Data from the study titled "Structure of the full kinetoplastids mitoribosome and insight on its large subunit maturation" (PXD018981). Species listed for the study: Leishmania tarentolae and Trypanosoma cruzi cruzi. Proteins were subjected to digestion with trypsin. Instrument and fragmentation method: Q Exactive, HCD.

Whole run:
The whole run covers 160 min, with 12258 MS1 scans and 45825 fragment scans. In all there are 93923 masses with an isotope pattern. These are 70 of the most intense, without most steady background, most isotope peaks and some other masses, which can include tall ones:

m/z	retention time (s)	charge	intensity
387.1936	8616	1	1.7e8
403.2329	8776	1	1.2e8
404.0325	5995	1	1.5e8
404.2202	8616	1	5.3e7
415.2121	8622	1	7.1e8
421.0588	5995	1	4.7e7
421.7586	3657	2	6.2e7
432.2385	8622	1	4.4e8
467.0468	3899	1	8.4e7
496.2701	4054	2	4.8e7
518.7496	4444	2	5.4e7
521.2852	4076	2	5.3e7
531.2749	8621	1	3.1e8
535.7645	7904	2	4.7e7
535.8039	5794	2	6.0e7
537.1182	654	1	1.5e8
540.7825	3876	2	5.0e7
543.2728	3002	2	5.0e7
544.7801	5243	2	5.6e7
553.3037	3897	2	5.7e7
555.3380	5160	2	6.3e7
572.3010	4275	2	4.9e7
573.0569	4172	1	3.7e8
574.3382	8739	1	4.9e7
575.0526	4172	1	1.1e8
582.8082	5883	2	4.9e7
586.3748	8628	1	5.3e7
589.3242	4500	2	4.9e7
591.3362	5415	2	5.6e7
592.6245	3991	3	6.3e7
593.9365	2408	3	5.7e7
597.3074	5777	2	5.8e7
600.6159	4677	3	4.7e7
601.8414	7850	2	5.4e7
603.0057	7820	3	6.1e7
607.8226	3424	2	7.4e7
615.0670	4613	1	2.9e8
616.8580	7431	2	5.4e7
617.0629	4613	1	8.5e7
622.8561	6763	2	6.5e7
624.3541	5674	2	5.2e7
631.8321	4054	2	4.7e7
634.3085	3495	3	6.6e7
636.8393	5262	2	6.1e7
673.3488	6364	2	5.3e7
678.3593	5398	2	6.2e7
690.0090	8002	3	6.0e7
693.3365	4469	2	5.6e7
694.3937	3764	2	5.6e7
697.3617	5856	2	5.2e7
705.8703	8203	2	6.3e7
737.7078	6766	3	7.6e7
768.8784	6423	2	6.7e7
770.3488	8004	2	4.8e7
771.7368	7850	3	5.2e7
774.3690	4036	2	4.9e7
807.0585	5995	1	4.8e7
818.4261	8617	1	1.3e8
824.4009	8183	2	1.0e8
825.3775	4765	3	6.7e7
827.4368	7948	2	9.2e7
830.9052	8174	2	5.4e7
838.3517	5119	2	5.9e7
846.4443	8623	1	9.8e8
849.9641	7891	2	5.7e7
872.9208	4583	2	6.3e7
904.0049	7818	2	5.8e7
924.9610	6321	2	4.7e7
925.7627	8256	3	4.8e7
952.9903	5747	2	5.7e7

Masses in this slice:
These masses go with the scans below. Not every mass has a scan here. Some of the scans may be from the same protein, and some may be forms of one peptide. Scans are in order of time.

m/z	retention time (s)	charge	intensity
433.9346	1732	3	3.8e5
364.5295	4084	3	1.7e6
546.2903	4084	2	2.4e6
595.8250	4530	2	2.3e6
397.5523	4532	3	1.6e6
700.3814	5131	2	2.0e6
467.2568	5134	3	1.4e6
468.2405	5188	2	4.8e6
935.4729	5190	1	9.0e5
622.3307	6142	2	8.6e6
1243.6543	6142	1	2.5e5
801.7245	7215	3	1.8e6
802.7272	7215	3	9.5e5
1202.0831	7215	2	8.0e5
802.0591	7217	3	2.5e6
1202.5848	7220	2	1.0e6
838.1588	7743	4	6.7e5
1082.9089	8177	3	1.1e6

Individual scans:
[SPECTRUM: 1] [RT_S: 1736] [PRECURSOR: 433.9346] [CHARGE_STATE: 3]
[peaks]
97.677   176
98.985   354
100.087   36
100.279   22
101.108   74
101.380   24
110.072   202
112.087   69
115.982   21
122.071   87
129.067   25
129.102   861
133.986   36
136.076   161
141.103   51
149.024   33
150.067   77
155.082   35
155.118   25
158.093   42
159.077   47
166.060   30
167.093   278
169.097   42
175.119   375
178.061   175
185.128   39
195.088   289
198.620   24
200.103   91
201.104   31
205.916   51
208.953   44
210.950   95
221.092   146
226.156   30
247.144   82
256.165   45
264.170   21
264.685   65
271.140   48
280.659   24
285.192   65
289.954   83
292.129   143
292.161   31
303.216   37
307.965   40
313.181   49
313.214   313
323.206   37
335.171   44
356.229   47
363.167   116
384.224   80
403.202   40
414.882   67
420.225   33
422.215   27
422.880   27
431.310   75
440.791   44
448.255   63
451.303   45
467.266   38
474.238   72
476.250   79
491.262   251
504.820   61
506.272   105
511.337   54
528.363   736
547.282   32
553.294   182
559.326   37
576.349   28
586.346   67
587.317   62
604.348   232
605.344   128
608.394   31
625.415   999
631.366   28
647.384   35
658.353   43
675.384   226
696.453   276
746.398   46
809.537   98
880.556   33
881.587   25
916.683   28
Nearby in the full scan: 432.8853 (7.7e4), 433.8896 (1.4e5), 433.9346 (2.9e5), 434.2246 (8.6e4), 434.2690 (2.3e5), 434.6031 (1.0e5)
ID: no confident match

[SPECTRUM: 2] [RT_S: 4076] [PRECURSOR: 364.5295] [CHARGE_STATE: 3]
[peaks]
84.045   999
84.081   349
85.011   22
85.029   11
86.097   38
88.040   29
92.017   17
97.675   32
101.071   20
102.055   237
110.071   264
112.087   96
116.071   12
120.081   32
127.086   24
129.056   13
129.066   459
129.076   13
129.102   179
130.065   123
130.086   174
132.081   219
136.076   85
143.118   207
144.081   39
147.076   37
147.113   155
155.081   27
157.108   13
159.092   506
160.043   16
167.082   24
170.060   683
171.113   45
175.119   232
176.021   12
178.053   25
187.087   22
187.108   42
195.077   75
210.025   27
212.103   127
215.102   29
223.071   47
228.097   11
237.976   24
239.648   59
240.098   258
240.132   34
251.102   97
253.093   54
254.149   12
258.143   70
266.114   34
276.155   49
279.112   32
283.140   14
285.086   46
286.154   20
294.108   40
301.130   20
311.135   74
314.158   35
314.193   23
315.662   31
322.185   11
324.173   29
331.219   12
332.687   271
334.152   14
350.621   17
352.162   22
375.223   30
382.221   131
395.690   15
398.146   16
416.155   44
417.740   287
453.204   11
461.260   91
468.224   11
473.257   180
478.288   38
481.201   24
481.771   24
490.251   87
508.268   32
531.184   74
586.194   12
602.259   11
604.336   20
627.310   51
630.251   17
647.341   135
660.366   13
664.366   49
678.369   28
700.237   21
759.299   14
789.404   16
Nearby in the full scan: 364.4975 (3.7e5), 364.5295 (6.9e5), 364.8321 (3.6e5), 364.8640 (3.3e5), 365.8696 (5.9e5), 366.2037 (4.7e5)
ID: EQAVWFRR
How sure: confident
From: Dead/DEAH box helicase-like protein (LtaPh_0908600, A0A640KF27)
Interpreted peaks:
84.045	immonium E-H2O
101.071	immonium Q
102.055	a1+
112.087	immonium R-NH3
120.081	immonium F
157.108	y1-H2O+
159.092	immonium W
175.119	y1+
239.648	y3++
240.098	b2-H2O+
311.135	b3-H2O+
314.193	y2-NH3+
324.173	y4-NH3++
331.219	y2+
332.687	y4++
382.221	y5++
417.740	y6++
461.260	y3-NH3+
473.257	y7-NH3++
478.288	y3+
481.771	y7++
647.341	y4-NH3+
664.366	y4+

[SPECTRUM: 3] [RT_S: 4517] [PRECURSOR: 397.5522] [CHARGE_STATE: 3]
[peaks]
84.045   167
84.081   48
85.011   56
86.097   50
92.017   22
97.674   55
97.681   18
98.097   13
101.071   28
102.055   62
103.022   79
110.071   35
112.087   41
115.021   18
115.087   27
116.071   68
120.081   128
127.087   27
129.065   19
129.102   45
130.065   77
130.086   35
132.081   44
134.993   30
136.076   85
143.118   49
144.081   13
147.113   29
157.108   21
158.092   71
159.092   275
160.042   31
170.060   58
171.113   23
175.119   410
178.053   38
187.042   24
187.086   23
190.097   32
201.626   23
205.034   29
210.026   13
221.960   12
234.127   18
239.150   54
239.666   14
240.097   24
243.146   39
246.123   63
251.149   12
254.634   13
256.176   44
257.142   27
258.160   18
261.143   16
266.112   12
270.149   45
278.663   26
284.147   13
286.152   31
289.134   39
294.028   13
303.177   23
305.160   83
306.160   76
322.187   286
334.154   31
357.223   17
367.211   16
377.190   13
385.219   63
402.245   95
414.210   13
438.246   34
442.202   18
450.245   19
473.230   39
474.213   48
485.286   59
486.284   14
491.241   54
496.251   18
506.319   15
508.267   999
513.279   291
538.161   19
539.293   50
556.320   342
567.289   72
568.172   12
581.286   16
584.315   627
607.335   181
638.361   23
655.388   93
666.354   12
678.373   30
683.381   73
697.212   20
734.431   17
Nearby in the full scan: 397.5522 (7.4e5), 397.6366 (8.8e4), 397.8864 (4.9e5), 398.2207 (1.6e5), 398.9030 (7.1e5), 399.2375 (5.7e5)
ID: VREQAVWFR
How sure: confident
From: Dead/DEAH box helicase-like protein (LtaPh_0908600, A0A640KF27)
Interpreted peaks:
84.045	immonium E-H2O
101.071	immonium Q
102.055	immonium E
112.087	immonium R-NH3
120.081	b2-NH3++
143.118	internal-AV-CO
157.108	y1-H2O+
158.092	y1-NH3+
159.092	immonium W
171.113	internal-AV
175.119	y1+
239.150	b2-NH3+
246.123	y3-NH3++
254.634	y3++
256.176	b2+
257.142	b4++
284.147	b5-NH3++
286.152	internal-RE
305.160	y2-NH3+
306.160	internal-WF-CO
322.187	y2+
334.154	internal-WF
357.223	a3+
367.211	b3-H2O+
385.219	b3+
414.210	internal-REQ
485.286	a4+
491.241	y3-NH3+
496.251	b4-NH3+
508.267	y3+
513.279	b4+
556.320	a5+
567.289	b5-NH3+
584.315	b5+
607.335	y4+
655.388	a6+
666.354	b6-NH3+
678.373	y5+
683.381	b6+

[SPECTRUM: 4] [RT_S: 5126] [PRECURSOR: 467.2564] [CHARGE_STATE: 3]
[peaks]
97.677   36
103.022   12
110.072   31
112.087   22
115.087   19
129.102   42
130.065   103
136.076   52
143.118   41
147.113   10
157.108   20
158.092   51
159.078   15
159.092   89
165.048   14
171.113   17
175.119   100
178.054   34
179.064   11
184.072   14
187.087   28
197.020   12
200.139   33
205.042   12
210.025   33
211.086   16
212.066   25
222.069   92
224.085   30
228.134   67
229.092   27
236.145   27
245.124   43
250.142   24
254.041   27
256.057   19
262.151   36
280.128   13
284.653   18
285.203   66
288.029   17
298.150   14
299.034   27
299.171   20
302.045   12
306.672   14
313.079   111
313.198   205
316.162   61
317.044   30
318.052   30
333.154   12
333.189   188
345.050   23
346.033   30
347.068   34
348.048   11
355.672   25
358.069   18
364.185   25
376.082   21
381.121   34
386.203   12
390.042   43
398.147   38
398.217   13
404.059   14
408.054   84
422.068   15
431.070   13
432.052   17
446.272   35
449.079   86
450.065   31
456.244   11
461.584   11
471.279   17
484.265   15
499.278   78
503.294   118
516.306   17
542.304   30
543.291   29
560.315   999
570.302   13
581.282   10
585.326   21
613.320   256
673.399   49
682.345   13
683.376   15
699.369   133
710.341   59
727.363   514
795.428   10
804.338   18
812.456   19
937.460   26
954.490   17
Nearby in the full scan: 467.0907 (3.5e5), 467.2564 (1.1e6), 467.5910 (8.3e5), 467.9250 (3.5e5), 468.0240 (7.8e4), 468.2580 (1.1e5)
ID: RGVWNNIGGIASR
How sure: confident
From: Dead/DEAH box helicase-like protein (LtaPh_0908600, A0A640KF27)
Interpreted peaks:
112.087	immonium R-NH3
143.118	internal-IG-CO
157.108	y1-H2O+
158.092	y1-NH3+
159.078	internal-AS
159.092	immonium W
171.113	internal-IG
175.119	y1+
200.139	internal-NI-CO
228.134	internal-NI
229.092	internal-NN
245.124	y2-NH3+
250.142	b4++
262.151	y2+
285.203	a3+
299.171	internal-GGIA
313.198	b3+
316.162	y3-NH3+
333.189	y3+
355.672	b6-NH3++
364.185	b6++
446.272	y4+
461.584	parent-NH3+++
499.278	b4+
503.294	y5+
542.304	y6-H2O+
543.291	y6-NH3+
560.315	y6+
585.326	a5+
613.320	b5+
673.399	y7+
699.369	a6+
710.341	b6-NH3+
727.363	b6+
937.460	b9-NH3+
954.490	b9+

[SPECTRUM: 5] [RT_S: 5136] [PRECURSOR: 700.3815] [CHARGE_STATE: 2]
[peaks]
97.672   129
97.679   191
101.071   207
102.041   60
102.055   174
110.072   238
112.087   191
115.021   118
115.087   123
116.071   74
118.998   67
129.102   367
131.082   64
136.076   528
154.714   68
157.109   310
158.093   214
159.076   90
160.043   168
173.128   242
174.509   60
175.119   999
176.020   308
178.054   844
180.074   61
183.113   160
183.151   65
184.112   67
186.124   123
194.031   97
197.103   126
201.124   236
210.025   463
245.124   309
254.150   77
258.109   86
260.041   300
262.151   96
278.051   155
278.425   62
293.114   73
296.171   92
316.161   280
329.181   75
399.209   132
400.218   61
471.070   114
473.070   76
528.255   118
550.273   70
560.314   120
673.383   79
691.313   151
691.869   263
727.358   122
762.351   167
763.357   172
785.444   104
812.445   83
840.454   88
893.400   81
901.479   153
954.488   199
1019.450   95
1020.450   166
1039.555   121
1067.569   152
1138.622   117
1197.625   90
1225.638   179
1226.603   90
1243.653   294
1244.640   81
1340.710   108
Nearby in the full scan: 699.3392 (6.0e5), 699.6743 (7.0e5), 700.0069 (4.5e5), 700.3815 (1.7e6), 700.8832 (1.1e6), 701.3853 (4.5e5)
Same neutral mass as scan 4, in a different charge state and at about the same time. Shared peaks include scan 4's b6+, b9+, y1+, y2+ and y6+.
ID: RGVWNNIGGIASR
How sure: confident
From: Dead/DEAH box helicase-like protein (LtaPh_0908600, A0A640KF27)
Interpreted peaks:
112.087	immonium R-NH3
157.109	y1-H2O+
158.093	y1-NH3+
175.119	y1+
197.103	b2-NH3+
245.124	y2-NH3+
262.151	y2+
296.171	b3-NH3+
316.161	y3-NH3+
329.181	internal-GIAS
528.255	internal-WNNI
560.314	y6+
691.869	parent-NH3++
727.358	b6+
812.445	a7+
840.454	b7+
901.479	y9+
954.488	b9+
1067.569	b10+
1138.622	b11+
1225.638	b12+
1226.603	y12-NH3+
1243.653	y12+

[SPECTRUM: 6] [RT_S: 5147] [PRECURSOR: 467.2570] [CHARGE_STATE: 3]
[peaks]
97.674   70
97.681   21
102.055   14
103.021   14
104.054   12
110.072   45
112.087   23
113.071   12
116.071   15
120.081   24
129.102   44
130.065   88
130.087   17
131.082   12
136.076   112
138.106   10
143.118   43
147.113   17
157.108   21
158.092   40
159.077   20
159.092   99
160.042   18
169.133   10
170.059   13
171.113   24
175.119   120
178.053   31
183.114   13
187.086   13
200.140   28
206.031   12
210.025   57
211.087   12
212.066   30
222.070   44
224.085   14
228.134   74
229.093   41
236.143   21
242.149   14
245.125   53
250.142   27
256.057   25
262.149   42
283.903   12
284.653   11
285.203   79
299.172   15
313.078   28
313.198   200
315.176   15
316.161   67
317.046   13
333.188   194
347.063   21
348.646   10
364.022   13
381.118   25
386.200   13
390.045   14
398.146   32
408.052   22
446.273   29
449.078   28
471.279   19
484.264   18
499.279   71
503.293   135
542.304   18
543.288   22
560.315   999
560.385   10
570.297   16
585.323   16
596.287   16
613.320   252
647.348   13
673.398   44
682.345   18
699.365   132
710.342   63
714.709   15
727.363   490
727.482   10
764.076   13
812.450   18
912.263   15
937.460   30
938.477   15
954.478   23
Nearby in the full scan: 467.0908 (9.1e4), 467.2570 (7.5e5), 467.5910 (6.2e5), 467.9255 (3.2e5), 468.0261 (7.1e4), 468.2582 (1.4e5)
The same neutral mass as scan 5, at another charge and at about the same time. Shared peaks include scan 5's b6+, y1+, y2+ and y6+.
ID: RGVWNNIGGIASR
How sure: confident
From: Dead/DEAH box helicase-like protein (LtaPh_0908600, A0A640KF27)
Interpreted peaks:
112.087	immonium R-NH3
131.082	internal-AS-CO
143.118	internal-IG-CO
157.108	y1-H2O+
158.092	y1-NH3+
159.077	internal-AS
159.092	immonium W
171.113	internal-IG
175.119	y1+
200.140	internal-NI-CO
228.134	internal-NI
229.093	internal-NN
242.149	internal-GIA
245.125	y2-NH3+
250.142	b4++
262.149	y2+
285.203	a3+
299.172	internal-GGIA
313.198	b3+
315.176	y3-H2O+
316.161	y3-NH3+
333.188	y3+
446.273	y4+
471.279	a4+
499.279	b4+
503.293	y5+
542.304	y6-H2O+
543.288	y6-NH3+
560.315	y6+
585.323	a5+
613.320	b5+
673.398	y7+
699.365	a6+
710.342	b6-NH3+
727.363	b6+
937.460	b9-NH3+

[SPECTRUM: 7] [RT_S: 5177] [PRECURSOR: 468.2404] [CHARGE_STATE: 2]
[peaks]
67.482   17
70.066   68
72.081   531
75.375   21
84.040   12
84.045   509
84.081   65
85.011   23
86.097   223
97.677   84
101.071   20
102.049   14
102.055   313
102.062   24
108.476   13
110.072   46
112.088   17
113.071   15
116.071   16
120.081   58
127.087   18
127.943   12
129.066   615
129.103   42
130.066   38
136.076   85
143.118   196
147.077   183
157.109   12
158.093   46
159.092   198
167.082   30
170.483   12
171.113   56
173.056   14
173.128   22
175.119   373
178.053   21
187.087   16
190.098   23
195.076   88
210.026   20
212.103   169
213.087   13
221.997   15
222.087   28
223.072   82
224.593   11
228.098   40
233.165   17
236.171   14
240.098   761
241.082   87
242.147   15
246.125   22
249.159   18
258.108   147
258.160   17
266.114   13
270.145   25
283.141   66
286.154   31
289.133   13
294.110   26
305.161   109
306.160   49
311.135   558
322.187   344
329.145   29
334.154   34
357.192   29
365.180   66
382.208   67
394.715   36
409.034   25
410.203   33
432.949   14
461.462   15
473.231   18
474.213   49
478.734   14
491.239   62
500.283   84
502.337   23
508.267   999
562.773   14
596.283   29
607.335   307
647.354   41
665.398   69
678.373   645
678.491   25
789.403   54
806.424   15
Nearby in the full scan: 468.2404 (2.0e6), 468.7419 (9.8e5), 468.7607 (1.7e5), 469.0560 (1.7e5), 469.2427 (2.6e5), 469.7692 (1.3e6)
Compared with scan 2, the neutral mass is about 156.10 Da lighter. The peaks in common include scan 2's y1+. Moved by the same mass: scan 2's y3+ to 322.187 (y2+ here), y4+ to 508.267 (y3+ here).
ID: EQAVWFR
How sure: confident
From: Dead/DEAH box helicase-like protein (LtaPh_0908600, A0A640KF27)
Interpreted peaks:
72.081	immonium V
84.045	immonium E-H2O
101.071	immonium Q
102.055	a1+
112.088	immonium R-NH3
120.081	immonium F
143.118	internal-AV-CO
157.109	y1-H2O+
158.093	y1-NH3+
159.092	immonium W
171.113	internal-AV
175.119	y1+
240.098	b2-H2O+
241.082	b2-NH3+
258.108	b2+
258.160	internal-VW-CO
286.154	internal-VW
305.161	y2-NH3+
306.160	internal-WF-CO
311.135	b3-H2O+
322.187	y2+
329.145	b3+
334.154	internal-WF
357.192	internal-AVW
410.203	b4-H2O+
491.239	y3-NH3+
508.267	y3+
596.283	b5-H2O+
607.335	y4+
678.373	y5+
789.403	y6-NH3+
806.424	y6+

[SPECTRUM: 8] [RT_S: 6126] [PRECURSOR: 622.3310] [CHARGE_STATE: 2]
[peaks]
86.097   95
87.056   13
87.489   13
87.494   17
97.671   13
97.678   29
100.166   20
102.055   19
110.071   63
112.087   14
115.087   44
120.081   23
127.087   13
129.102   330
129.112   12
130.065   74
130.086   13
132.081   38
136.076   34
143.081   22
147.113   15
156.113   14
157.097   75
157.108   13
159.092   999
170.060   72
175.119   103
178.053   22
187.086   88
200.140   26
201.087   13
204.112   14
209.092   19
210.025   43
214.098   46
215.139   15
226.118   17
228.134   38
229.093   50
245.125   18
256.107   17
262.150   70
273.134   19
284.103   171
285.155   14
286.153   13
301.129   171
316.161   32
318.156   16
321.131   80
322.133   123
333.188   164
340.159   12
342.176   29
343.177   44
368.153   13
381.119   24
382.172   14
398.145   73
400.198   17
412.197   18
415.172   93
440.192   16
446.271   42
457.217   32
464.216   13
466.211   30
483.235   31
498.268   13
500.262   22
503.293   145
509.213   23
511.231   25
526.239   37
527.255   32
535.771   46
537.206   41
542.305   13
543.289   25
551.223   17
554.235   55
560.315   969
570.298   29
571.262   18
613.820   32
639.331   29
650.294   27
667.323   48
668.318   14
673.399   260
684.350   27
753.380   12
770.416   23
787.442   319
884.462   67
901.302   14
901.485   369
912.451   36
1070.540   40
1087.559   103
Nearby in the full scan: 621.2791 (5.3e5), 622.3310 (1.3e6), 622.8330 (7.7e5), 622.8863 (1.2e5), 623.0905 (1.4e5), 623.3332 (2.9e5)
Relative to scan 4, this peptide measures about 156.10 Da lighter. The peaks in common include that scan's y1+, y2+, y3+, y4+, y5+, y6+ and y7+. Moved by the same mass: that scan's b3+ to 157.097 (b2+ here), b4+ to 343.177 (b3+ here), b5+ to 457.217 (b4+ here), b6+ to 571.262 (b5+ here).
ID: GVWNNIGGIASR
How sure: confident
From: Dead/DEAH box helicase-like protein (LtaPh_0908600, A0A640KF27)
Interpreted peaks:
86.097	immonium L/I
87.056	immonium N
112.087	immonium R-NH3
129.102	a2+
129.112	immonium R
157.097	b2+
157.108	y1-H2O+
159.092	immonium W
175.119	y1+
200.140	internal-NI-CO
228.134	internal-NI
229.093	internal-NN
245.125	y2-NH3+
262.150	y2+
273.134	internal-WN-CO
285.155	internal-NIG
286.153	internal-VW
301.129	internal-WN
316.161	y3-NH3+
333.188	y3+
342.176	internal-NNI
343.177	b3+
400.198	internal-VWN
415.172	internal-WNN
440.192	b4-NH3+
446.271	y4+
457.217	b4+
503.293	y5+
535.771	y10-NH3++
542.305	y6-H2O+
543.289	y6-NH3+
554.235	b5-NH3+
560.315	y6+
571.262	b5+
613.820	parent-NH3++
667.323	b6-NH3+
673.399	y7+
684.350	b6+
770.416	y8-NH3+
787.442	y8+
884.462	y9-NH3+
901.485	y9+
1070.540	y10-NH3+
1087.559	y10+

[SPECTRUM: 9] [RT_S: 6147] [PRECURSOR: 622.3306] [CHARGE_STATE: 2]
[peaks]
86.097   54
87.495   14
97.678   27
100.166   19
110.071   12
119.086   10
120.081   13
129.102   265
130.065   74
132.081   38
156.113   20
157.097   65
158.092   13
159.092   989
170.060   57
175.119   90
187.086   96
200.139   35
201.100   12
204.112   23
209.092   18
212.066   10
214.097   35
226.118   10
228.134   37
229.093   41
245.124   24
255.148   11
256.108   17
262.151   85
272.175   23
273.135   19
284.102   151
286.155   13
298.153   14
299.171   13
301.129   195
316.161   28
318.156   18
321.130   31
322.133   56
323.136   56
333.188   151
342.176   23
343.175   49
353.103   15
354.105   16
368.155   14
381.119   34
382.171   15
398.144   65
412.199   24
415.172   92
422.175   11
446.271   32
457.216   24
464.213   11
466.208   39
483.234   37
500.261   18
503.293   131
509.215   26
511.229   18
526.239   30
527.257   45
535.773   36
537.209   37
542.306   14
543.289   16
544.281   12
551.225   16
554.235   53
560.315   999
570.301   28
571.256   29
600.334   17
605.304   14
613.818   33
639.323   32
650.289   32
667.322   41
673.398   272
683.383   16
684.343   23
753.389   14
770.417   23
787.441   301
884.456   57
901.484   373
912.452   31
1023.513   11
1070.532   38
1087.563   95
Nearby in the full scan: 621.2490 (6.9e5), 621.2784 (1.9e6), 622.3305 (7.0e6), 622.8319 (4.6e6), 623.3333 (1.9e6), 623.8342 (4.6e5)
Same precursor as scan 8 and at about the same time. Recurring here: scan 8's y3+, y4+, y5+, y6+, y7+, y8+, y9+ and y10+.
ID: GVWNNIGGIASR
How sure: confident
From: Dead/DEAH box helicase-like protein (LtaPh_0908600, A0A640KF27)
Interpreted peaks:
86.097	immonium L/I
129.102	a2+
157.097	b2+
158.092	y1-NH3+
159.092	immonium W
175.119	y1+
200.139	internal-NI-CO
228.134	internal-NI
229.093	internal-NN
245.124	y2-NH3+
262.151	y2+
273.135	internal-WN-CO
286.155	internal-VW
299.171	internal-GGIA
301.129	internal-WN
316.161	y3-NH3+
333.188	y3+
342.176	internal-NNI
343.175	b3+
415.172	internal-WNN
446.271	y4+
457.216	b4+
503.293	y5+
535.773	y10-NH3++
542.306	y6-H2O+
543.289	y6-NH3+
544.281	y10++
554.235	b5-NH3+
560.315	y6+
571.256	b5+
613.818	parent-NH3++
667.322	b6-NH3+
673.398	y7+
684.343	b6+
770.417	y8-NH3+
787.441	y8+
884.456	y9-NH3+
901.484	y9+
1070.532	y10-NH3+
1087.563	y10+

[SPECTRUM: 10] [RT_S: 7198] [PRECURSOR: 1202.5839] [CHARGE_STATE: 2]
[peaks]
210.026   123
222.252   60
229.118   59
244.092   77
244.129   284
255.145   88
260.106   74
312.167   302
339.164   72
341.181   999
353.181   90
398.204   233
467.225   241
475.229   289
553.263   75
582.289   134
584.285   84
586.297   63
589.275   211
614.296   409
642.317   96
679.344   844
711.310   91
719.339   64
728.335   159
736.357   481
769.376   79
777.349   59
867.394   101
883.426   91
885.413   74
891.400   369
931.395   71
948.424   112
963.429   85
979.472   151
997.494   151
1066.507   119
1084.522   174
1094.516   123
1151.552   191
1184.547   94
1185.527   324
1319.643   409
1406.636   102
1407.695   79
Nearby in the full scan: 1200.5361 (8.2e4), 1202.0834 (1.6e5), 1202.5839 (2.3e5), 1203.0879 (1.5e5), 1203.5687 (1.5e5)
ID: EVVNEAQNLSPAGPNFGPPSGPPQ via the M+1 peak
How sure: confident
From: Dead/DEAH box helicase-like protein (LtaPh_0908600, A0A640KF27)
Interpreted peaks:
229.118	b2+
244.092	internal-NE
244.129	y2+
339.164	internal-GPPS
341.181	y3+
398.204	y4+
467.225	y5-H2O+
553.263	b5-H2O+
582.289	y6+
584.285	internal-PAGPNF
642.317	b6+
679.344	y7+
719.339	y8-NH3+
736.357	y8+
867.394	b8-NH3+
883.426	y9+
979.472	b9-H2O+
997.494	b9+
1066.507	b10-H2O+
1084.522	b10+
1094.516	y11+
1151.552	y12+
1319.643	y14+

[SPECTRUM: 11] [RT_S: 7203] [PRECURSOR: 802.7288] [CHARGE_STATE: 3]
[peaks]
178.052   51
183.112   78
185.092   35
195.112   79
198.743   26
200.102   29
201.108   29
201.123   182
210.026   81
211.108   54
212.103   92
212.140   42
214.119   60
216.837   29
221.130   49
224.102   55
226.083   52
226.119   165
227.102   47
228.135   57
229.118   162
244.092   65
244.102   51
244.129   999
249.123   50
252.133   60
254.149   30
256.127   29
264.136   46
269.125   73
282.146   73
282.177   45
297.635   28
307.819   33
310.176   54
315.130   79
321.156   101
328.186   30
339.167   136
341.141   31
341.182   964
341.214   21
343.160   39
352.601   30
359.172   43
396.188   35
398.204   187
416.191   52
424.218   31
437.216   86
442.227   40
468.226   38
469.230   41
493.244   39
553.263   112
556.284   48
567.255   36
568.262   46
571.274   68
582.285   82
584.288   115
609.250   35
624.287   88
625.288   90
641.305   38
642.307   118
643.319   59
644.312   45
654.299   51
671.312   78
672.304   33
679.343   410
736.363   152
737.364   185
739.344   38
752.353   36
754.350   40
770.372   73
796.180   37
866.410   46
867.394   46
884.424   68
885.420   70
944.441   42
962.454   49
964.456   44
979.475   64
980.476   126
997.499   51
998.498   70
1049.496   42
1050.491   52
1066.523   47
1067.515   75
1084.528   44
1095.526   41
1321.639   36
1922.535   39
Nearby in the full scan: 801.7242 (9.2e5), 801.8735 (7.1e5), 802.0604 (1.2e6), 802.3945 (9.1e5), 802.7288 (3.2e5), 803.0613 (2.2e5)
ID: EVVNEAQNLSPAGPNFGPPSGPPQ via the M+3 peak
How sure: fairly confident
Could also be: EVVNEAQNLSPAGPN[Deamidated]FGPPSGPPQ via the M+2 peak (doubtful)
The extra dalton could be deamidation or an isotope peak.
From: Dead/DEAH box helicase-like protein (LtaPh_0908600, A0A640KF27)
Interpreted peaks (first sequence):
185.092	internal-SP
195.112	internal-PP
200.102	internal-AQ
201.123	a2+
211.108	b2-H2O+
212.103	internal-PN
214.119	internal-VN
226.083	internal-NE-H2O
226.119	y2-H2O+
227.102	y2-NH3+
228.135	internal-NL
229.118	b2+
244.092	internal-NE
244.129	y2+
252.133	internal-GPP
256.127	internal-SPA
264.136	internal-PPS-H2O
269.125	internal-GPN
282.146	internal-PPS
310.176	b3-H2O+
315.130	internal-NEA
328.186	b3+
339.167	internal-GPPS
341.182	y3+
343.160	internal-VNE
359.172	internal-PNF
398.204	y4+
416.191	internal-GPNF
424.218	b4-H2O+
437.216	internal-PAGPN
442.227	b4+
553.263	b5-H2O+
571.274	b5+
582.285	y6+
584.288	internal-PAGPNF
625.288	b6-NH3+
642.307	b6+
679.343	y7+
736.363	y8+
737.364	y8+ M+1
752.353	b7-H2O+
770.372	b7+
866.410	b8-H2O+
867.394	b8-NH3+
884.424	b8+
885.420	b8+ M+1
979.475	b9-H2O+
980.476	b9-NH3+
997.499	b9+
998.498	b9+ M+1
1066.523	b10-H2O+
1067.515	b10-NH3+
1084.528	b10+

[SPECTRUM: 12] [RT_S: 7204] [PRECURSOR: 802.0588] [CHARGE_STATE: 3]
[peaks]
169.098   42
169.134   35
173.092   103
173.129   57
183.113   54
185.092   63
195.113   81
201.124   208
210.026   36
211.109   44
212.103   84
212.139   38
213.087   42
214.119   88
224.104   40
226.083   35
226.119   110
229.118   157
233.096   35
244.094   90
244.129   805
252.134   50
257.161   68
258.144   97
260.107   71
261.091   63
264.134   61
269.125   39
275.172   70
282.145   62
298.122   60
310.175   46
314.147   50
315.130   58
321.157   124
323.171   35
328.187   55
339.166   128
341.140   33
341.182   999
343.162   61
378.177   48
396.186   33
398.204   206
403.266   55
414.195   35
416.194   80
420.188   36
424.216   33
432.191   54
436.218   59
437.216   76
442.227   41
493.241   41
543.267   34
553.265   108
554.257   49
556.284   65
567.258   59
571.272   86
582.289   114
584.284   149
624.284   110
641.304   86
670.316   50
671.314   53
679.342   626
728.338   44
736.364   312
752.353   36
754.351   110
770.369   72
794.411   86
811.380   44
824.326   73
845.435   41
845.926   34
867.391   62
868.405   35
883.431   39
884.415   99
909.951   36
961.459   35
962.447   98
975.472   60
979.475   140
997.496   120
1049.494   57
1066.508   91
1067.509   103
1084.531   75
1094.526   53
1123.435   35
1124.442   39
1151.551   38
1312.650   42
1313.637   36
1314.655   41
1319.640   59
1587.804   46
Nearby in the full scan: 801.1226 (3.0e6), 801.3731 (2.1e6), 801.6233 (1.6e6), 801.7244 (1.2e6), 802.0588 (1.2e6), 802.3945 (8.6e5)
ID: EVVNEAQNLSPAGPNFGPPSGPPQ via the M+1 peak
How sure: confident
From: Dead/DEAH box helicase-like protein (LtaPh_0908600, A0A640KF27)
Interpreted peaks:
169.098	internal-PA
185.092	internal-SP
195.113	internal-PP
201.124	a2+
211.109	b2-H2O+
212.103	internal-PN
214.119	internal-VN
226.083	internal-NE-H2O
226.119	y2-H2O+
229.118	b2+
244.094	internal-NE
244.129	y2+
252.134	internal-GPP
264.134	internal-PPS-H2O
269.125	internal-GPN
282.145	internal-PPS
310.175	b3-H2O+
314.147	internal-AQN
315.130	internal-NEA
323.171	y3-H2O+
328.187	b3+
339.166	internal-GPPS
341.182	y3+
343.162	internal-VNE
398.204	y4+
416.194	internal-GPNF
424.216	b4-H2O+
436.218	internal-PPSGP
437.216	internal-PAGPN
442.227	b4+
553.265	b5-H2O+
571.272	b5+
582.289	y6+
584.284	internal-PAGPNF
679.342	y7+
736.364	y8+
752.353	b7-H2O+
770.369	b7+
867.391	b8-NH3+
883.431	y9+
884.415	b8+
997.496	b9+
1066.508	b10-H2O+
1067.509	b10-NH3+
1084.531	b10+
1094.526	y11+
1151.551	y12+
1319.640	y14+

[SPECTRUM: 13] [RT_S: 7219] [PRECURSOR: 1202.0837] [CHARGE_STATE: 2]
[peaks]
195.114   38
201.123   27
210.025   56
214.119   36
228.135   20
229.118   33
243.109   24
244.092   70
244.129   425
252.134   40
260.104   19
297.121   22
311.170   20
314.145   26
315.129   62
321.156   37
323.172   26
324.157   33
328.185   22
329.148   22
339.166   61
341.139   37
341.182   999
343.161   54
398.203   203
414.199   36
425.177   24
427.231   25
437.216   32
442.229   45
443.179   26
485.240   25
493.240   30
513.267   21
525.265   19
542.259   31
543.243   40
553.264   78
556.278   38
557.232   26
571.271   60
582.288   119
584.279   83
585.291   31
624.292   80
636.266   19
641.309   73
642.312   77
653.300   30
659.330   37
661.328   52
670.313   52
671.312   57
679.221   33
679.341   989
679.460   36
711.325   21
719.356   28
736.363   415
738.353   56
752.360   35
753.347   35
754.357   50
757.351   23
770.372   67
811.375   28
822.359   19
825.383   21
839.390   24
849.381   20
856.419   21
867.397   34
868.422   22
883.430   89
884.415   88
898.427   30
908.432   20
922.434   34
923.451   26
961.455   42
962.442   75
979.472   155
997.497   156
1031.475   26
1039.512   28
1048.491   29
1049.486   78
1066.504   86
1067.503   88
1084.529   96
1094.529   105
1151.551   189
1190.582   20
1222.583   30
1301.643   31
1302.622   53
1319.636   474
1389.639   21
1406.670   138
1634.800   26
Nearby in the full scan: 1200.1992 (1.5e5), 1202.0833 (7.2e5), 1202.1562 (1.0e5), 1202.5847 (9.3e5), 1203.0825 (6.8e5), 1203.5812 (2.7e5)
ID: EVVNEAQNLSPAGPNFGPPSGPPQ
How sure: confident
From: Dead/DEAH box helicase-like protein (LtaPh_0908600, A0A640KF27)
Interpreted peaks:
195.114	internal-PP
201.123	a2+
214.119	internal-VN
228.135	internal-NL
229.118	b2+
243.109	internal-QN
244.092	internal-NE
244.129	y2+
252.134	internal-GPP
297.121	internal-NEA-H2O
314.145	internal-AQN
315.129	internal-NEA
323.172	y3-H2O+
324.157	y3-NH3+
328.185	b3+
329.148	internal-EAQ
339.166	internal-GPPS
341.182	y3+
343.161	internal-VNE
398.203	y4+
414.199	internal-VNEA
427.231	internal-AQNL
437.216	internal-PAGPN
442.229	b4+
485.240	y5+
553.264	b5-H2O+
571.271	b5+
582.288	y6+
584.279	internal-PAGPNF
624.292	b6-H2O+
642.312	b6+
661.328	y7-H2O+
679.341	y7+
736.363	y8+
752.360	b7-H2O+
753.347	b7-NH3+
770.372	b7+
856.419	a8+
867.397	b8-NH3+
883.430	y9+
884.415	b8+
979.472	b9-H2O+
997.497	b9+
1066.504	b10-H2O+
1067.503	b10-NH3+
1084.529	b10+
1094.529	y11+
1151.551	y12+
1222.583	y13+
1301.643	y14-H2O+
1302.622	y14-NH3+
1319.636	y14+

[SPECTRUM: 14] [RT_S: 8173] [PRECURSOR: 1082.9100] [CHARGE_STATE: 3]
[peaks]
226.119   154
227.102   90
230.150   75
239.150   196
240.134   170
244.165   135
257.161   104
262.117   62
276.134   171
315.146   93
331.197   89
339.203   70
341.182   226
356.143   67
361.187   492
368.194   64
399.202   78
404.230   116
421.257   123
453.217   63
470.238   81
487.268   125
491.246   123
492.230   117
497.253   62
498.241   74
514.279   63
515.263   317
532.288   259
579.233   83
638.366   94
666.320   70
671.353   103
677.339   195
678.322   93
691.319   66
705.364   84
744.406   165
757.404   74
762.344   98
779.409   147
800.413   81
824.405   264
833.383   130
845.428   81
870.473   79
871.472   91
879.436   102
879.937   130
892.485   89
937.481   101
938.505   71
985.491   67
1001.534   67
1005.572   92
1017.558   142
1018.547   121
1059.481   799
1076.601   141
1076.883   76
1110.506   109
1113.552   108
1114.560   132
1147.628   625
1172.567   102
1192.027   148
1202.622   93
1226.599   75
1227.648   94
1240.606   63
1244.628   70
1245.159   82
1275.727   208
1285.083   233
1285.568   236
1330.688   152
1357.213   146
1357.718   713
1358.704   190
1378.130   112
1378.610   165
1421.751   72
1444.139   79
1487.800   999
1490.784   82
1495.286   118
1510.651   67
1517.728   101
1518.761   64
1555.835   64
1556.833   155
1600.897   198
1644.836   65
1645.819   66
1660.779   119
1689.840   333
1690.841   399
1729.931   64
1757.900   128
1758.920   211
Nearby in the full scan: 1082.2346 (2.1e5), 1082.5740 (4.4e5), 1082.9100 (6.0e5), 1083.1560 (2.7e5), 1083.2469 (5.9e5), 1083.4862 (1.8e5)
ID: unassigned

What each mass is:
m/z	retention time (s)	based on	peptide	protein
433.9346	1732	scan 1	unlabelled	-
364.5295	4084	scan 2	EQAVWFRR	Dead/DEAH box helicase-like protein (A0A640KF27)
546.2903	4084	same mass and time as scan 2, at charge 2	EQAVWFRR	Dead/DEAH box helicase-like protein (A0A640KF27)
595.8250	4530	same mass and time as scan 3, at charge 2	VREQAVWFR	Dead/DEAH box helicase-like protein (A0A640KF27)
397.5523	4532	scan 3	VREQAVWFR	Dead/DEAH box helicase-like protein (A0A640KF27)
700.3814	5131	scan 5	RGVWNNIGGIASR	Dead/DEAH box helicase-like protein (A0A640KF27)
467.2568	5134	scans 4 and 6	RGVWNNIGGIASR	Dead/DEAH box helicase-like protein (A0A640KF27)
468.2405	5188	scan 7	EQAVWFR	Dead/DEAH box helicase-like protein (A0A640KF27)
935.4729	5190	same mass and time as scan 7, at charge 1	EQAVWFR	Dead/DEAH box helicase-like protein (A0A640KF27)
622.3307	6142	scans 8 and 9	GVWNNIGGIASR	Dead/DEAH box helicase-like protein (A0A640KF27)
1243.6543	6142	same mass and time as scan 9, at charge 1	GVWNNIGGIASR	Dead/DEAH box helicase-like protein (A0A640KF27)
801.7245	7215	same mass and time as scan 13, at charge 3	EVVNEAQNLSPAGPNFGPPSGPPQ	Dead/DEAH box helicase-like protein (A0A640KF27)
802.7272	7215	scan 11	EVVNEAQNLSPAGPNFGPPSGPPQ via the M+3 peak	Dead/DEAH box helicase-like protein (A0A640KF27)
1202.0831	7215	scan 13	EVVNEAQNLSPAGPNFGPPSGPPQ	Dead/DEAH box helicase-like protein (A0A640KF27)
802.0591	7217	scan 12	EVVNEAQNLSPAGPNFGPPSGPPQ via the M+1 peak	Dead/DEAH box helicase-like protein (A0A640KF27)
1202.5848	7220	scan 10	EVVNEAQNLSPAGPNFGPPSGPPQ via the M+1 peak	Dead/DEAH box helicase-like protein (A0A640KF27)
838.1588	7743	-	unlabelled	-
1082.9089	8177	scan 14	unlabelled	-

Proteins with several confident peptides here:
- Scans 2, 3, 4, 5, 6, 7, 8, 9, 10, 11, 12 and 13: 6 peptides of Dead/DEAH box helicase-like protein (LtaPh_0908600, A0A640KF27). These scans cover residues 704-713 and 733-769 of its 769 residues.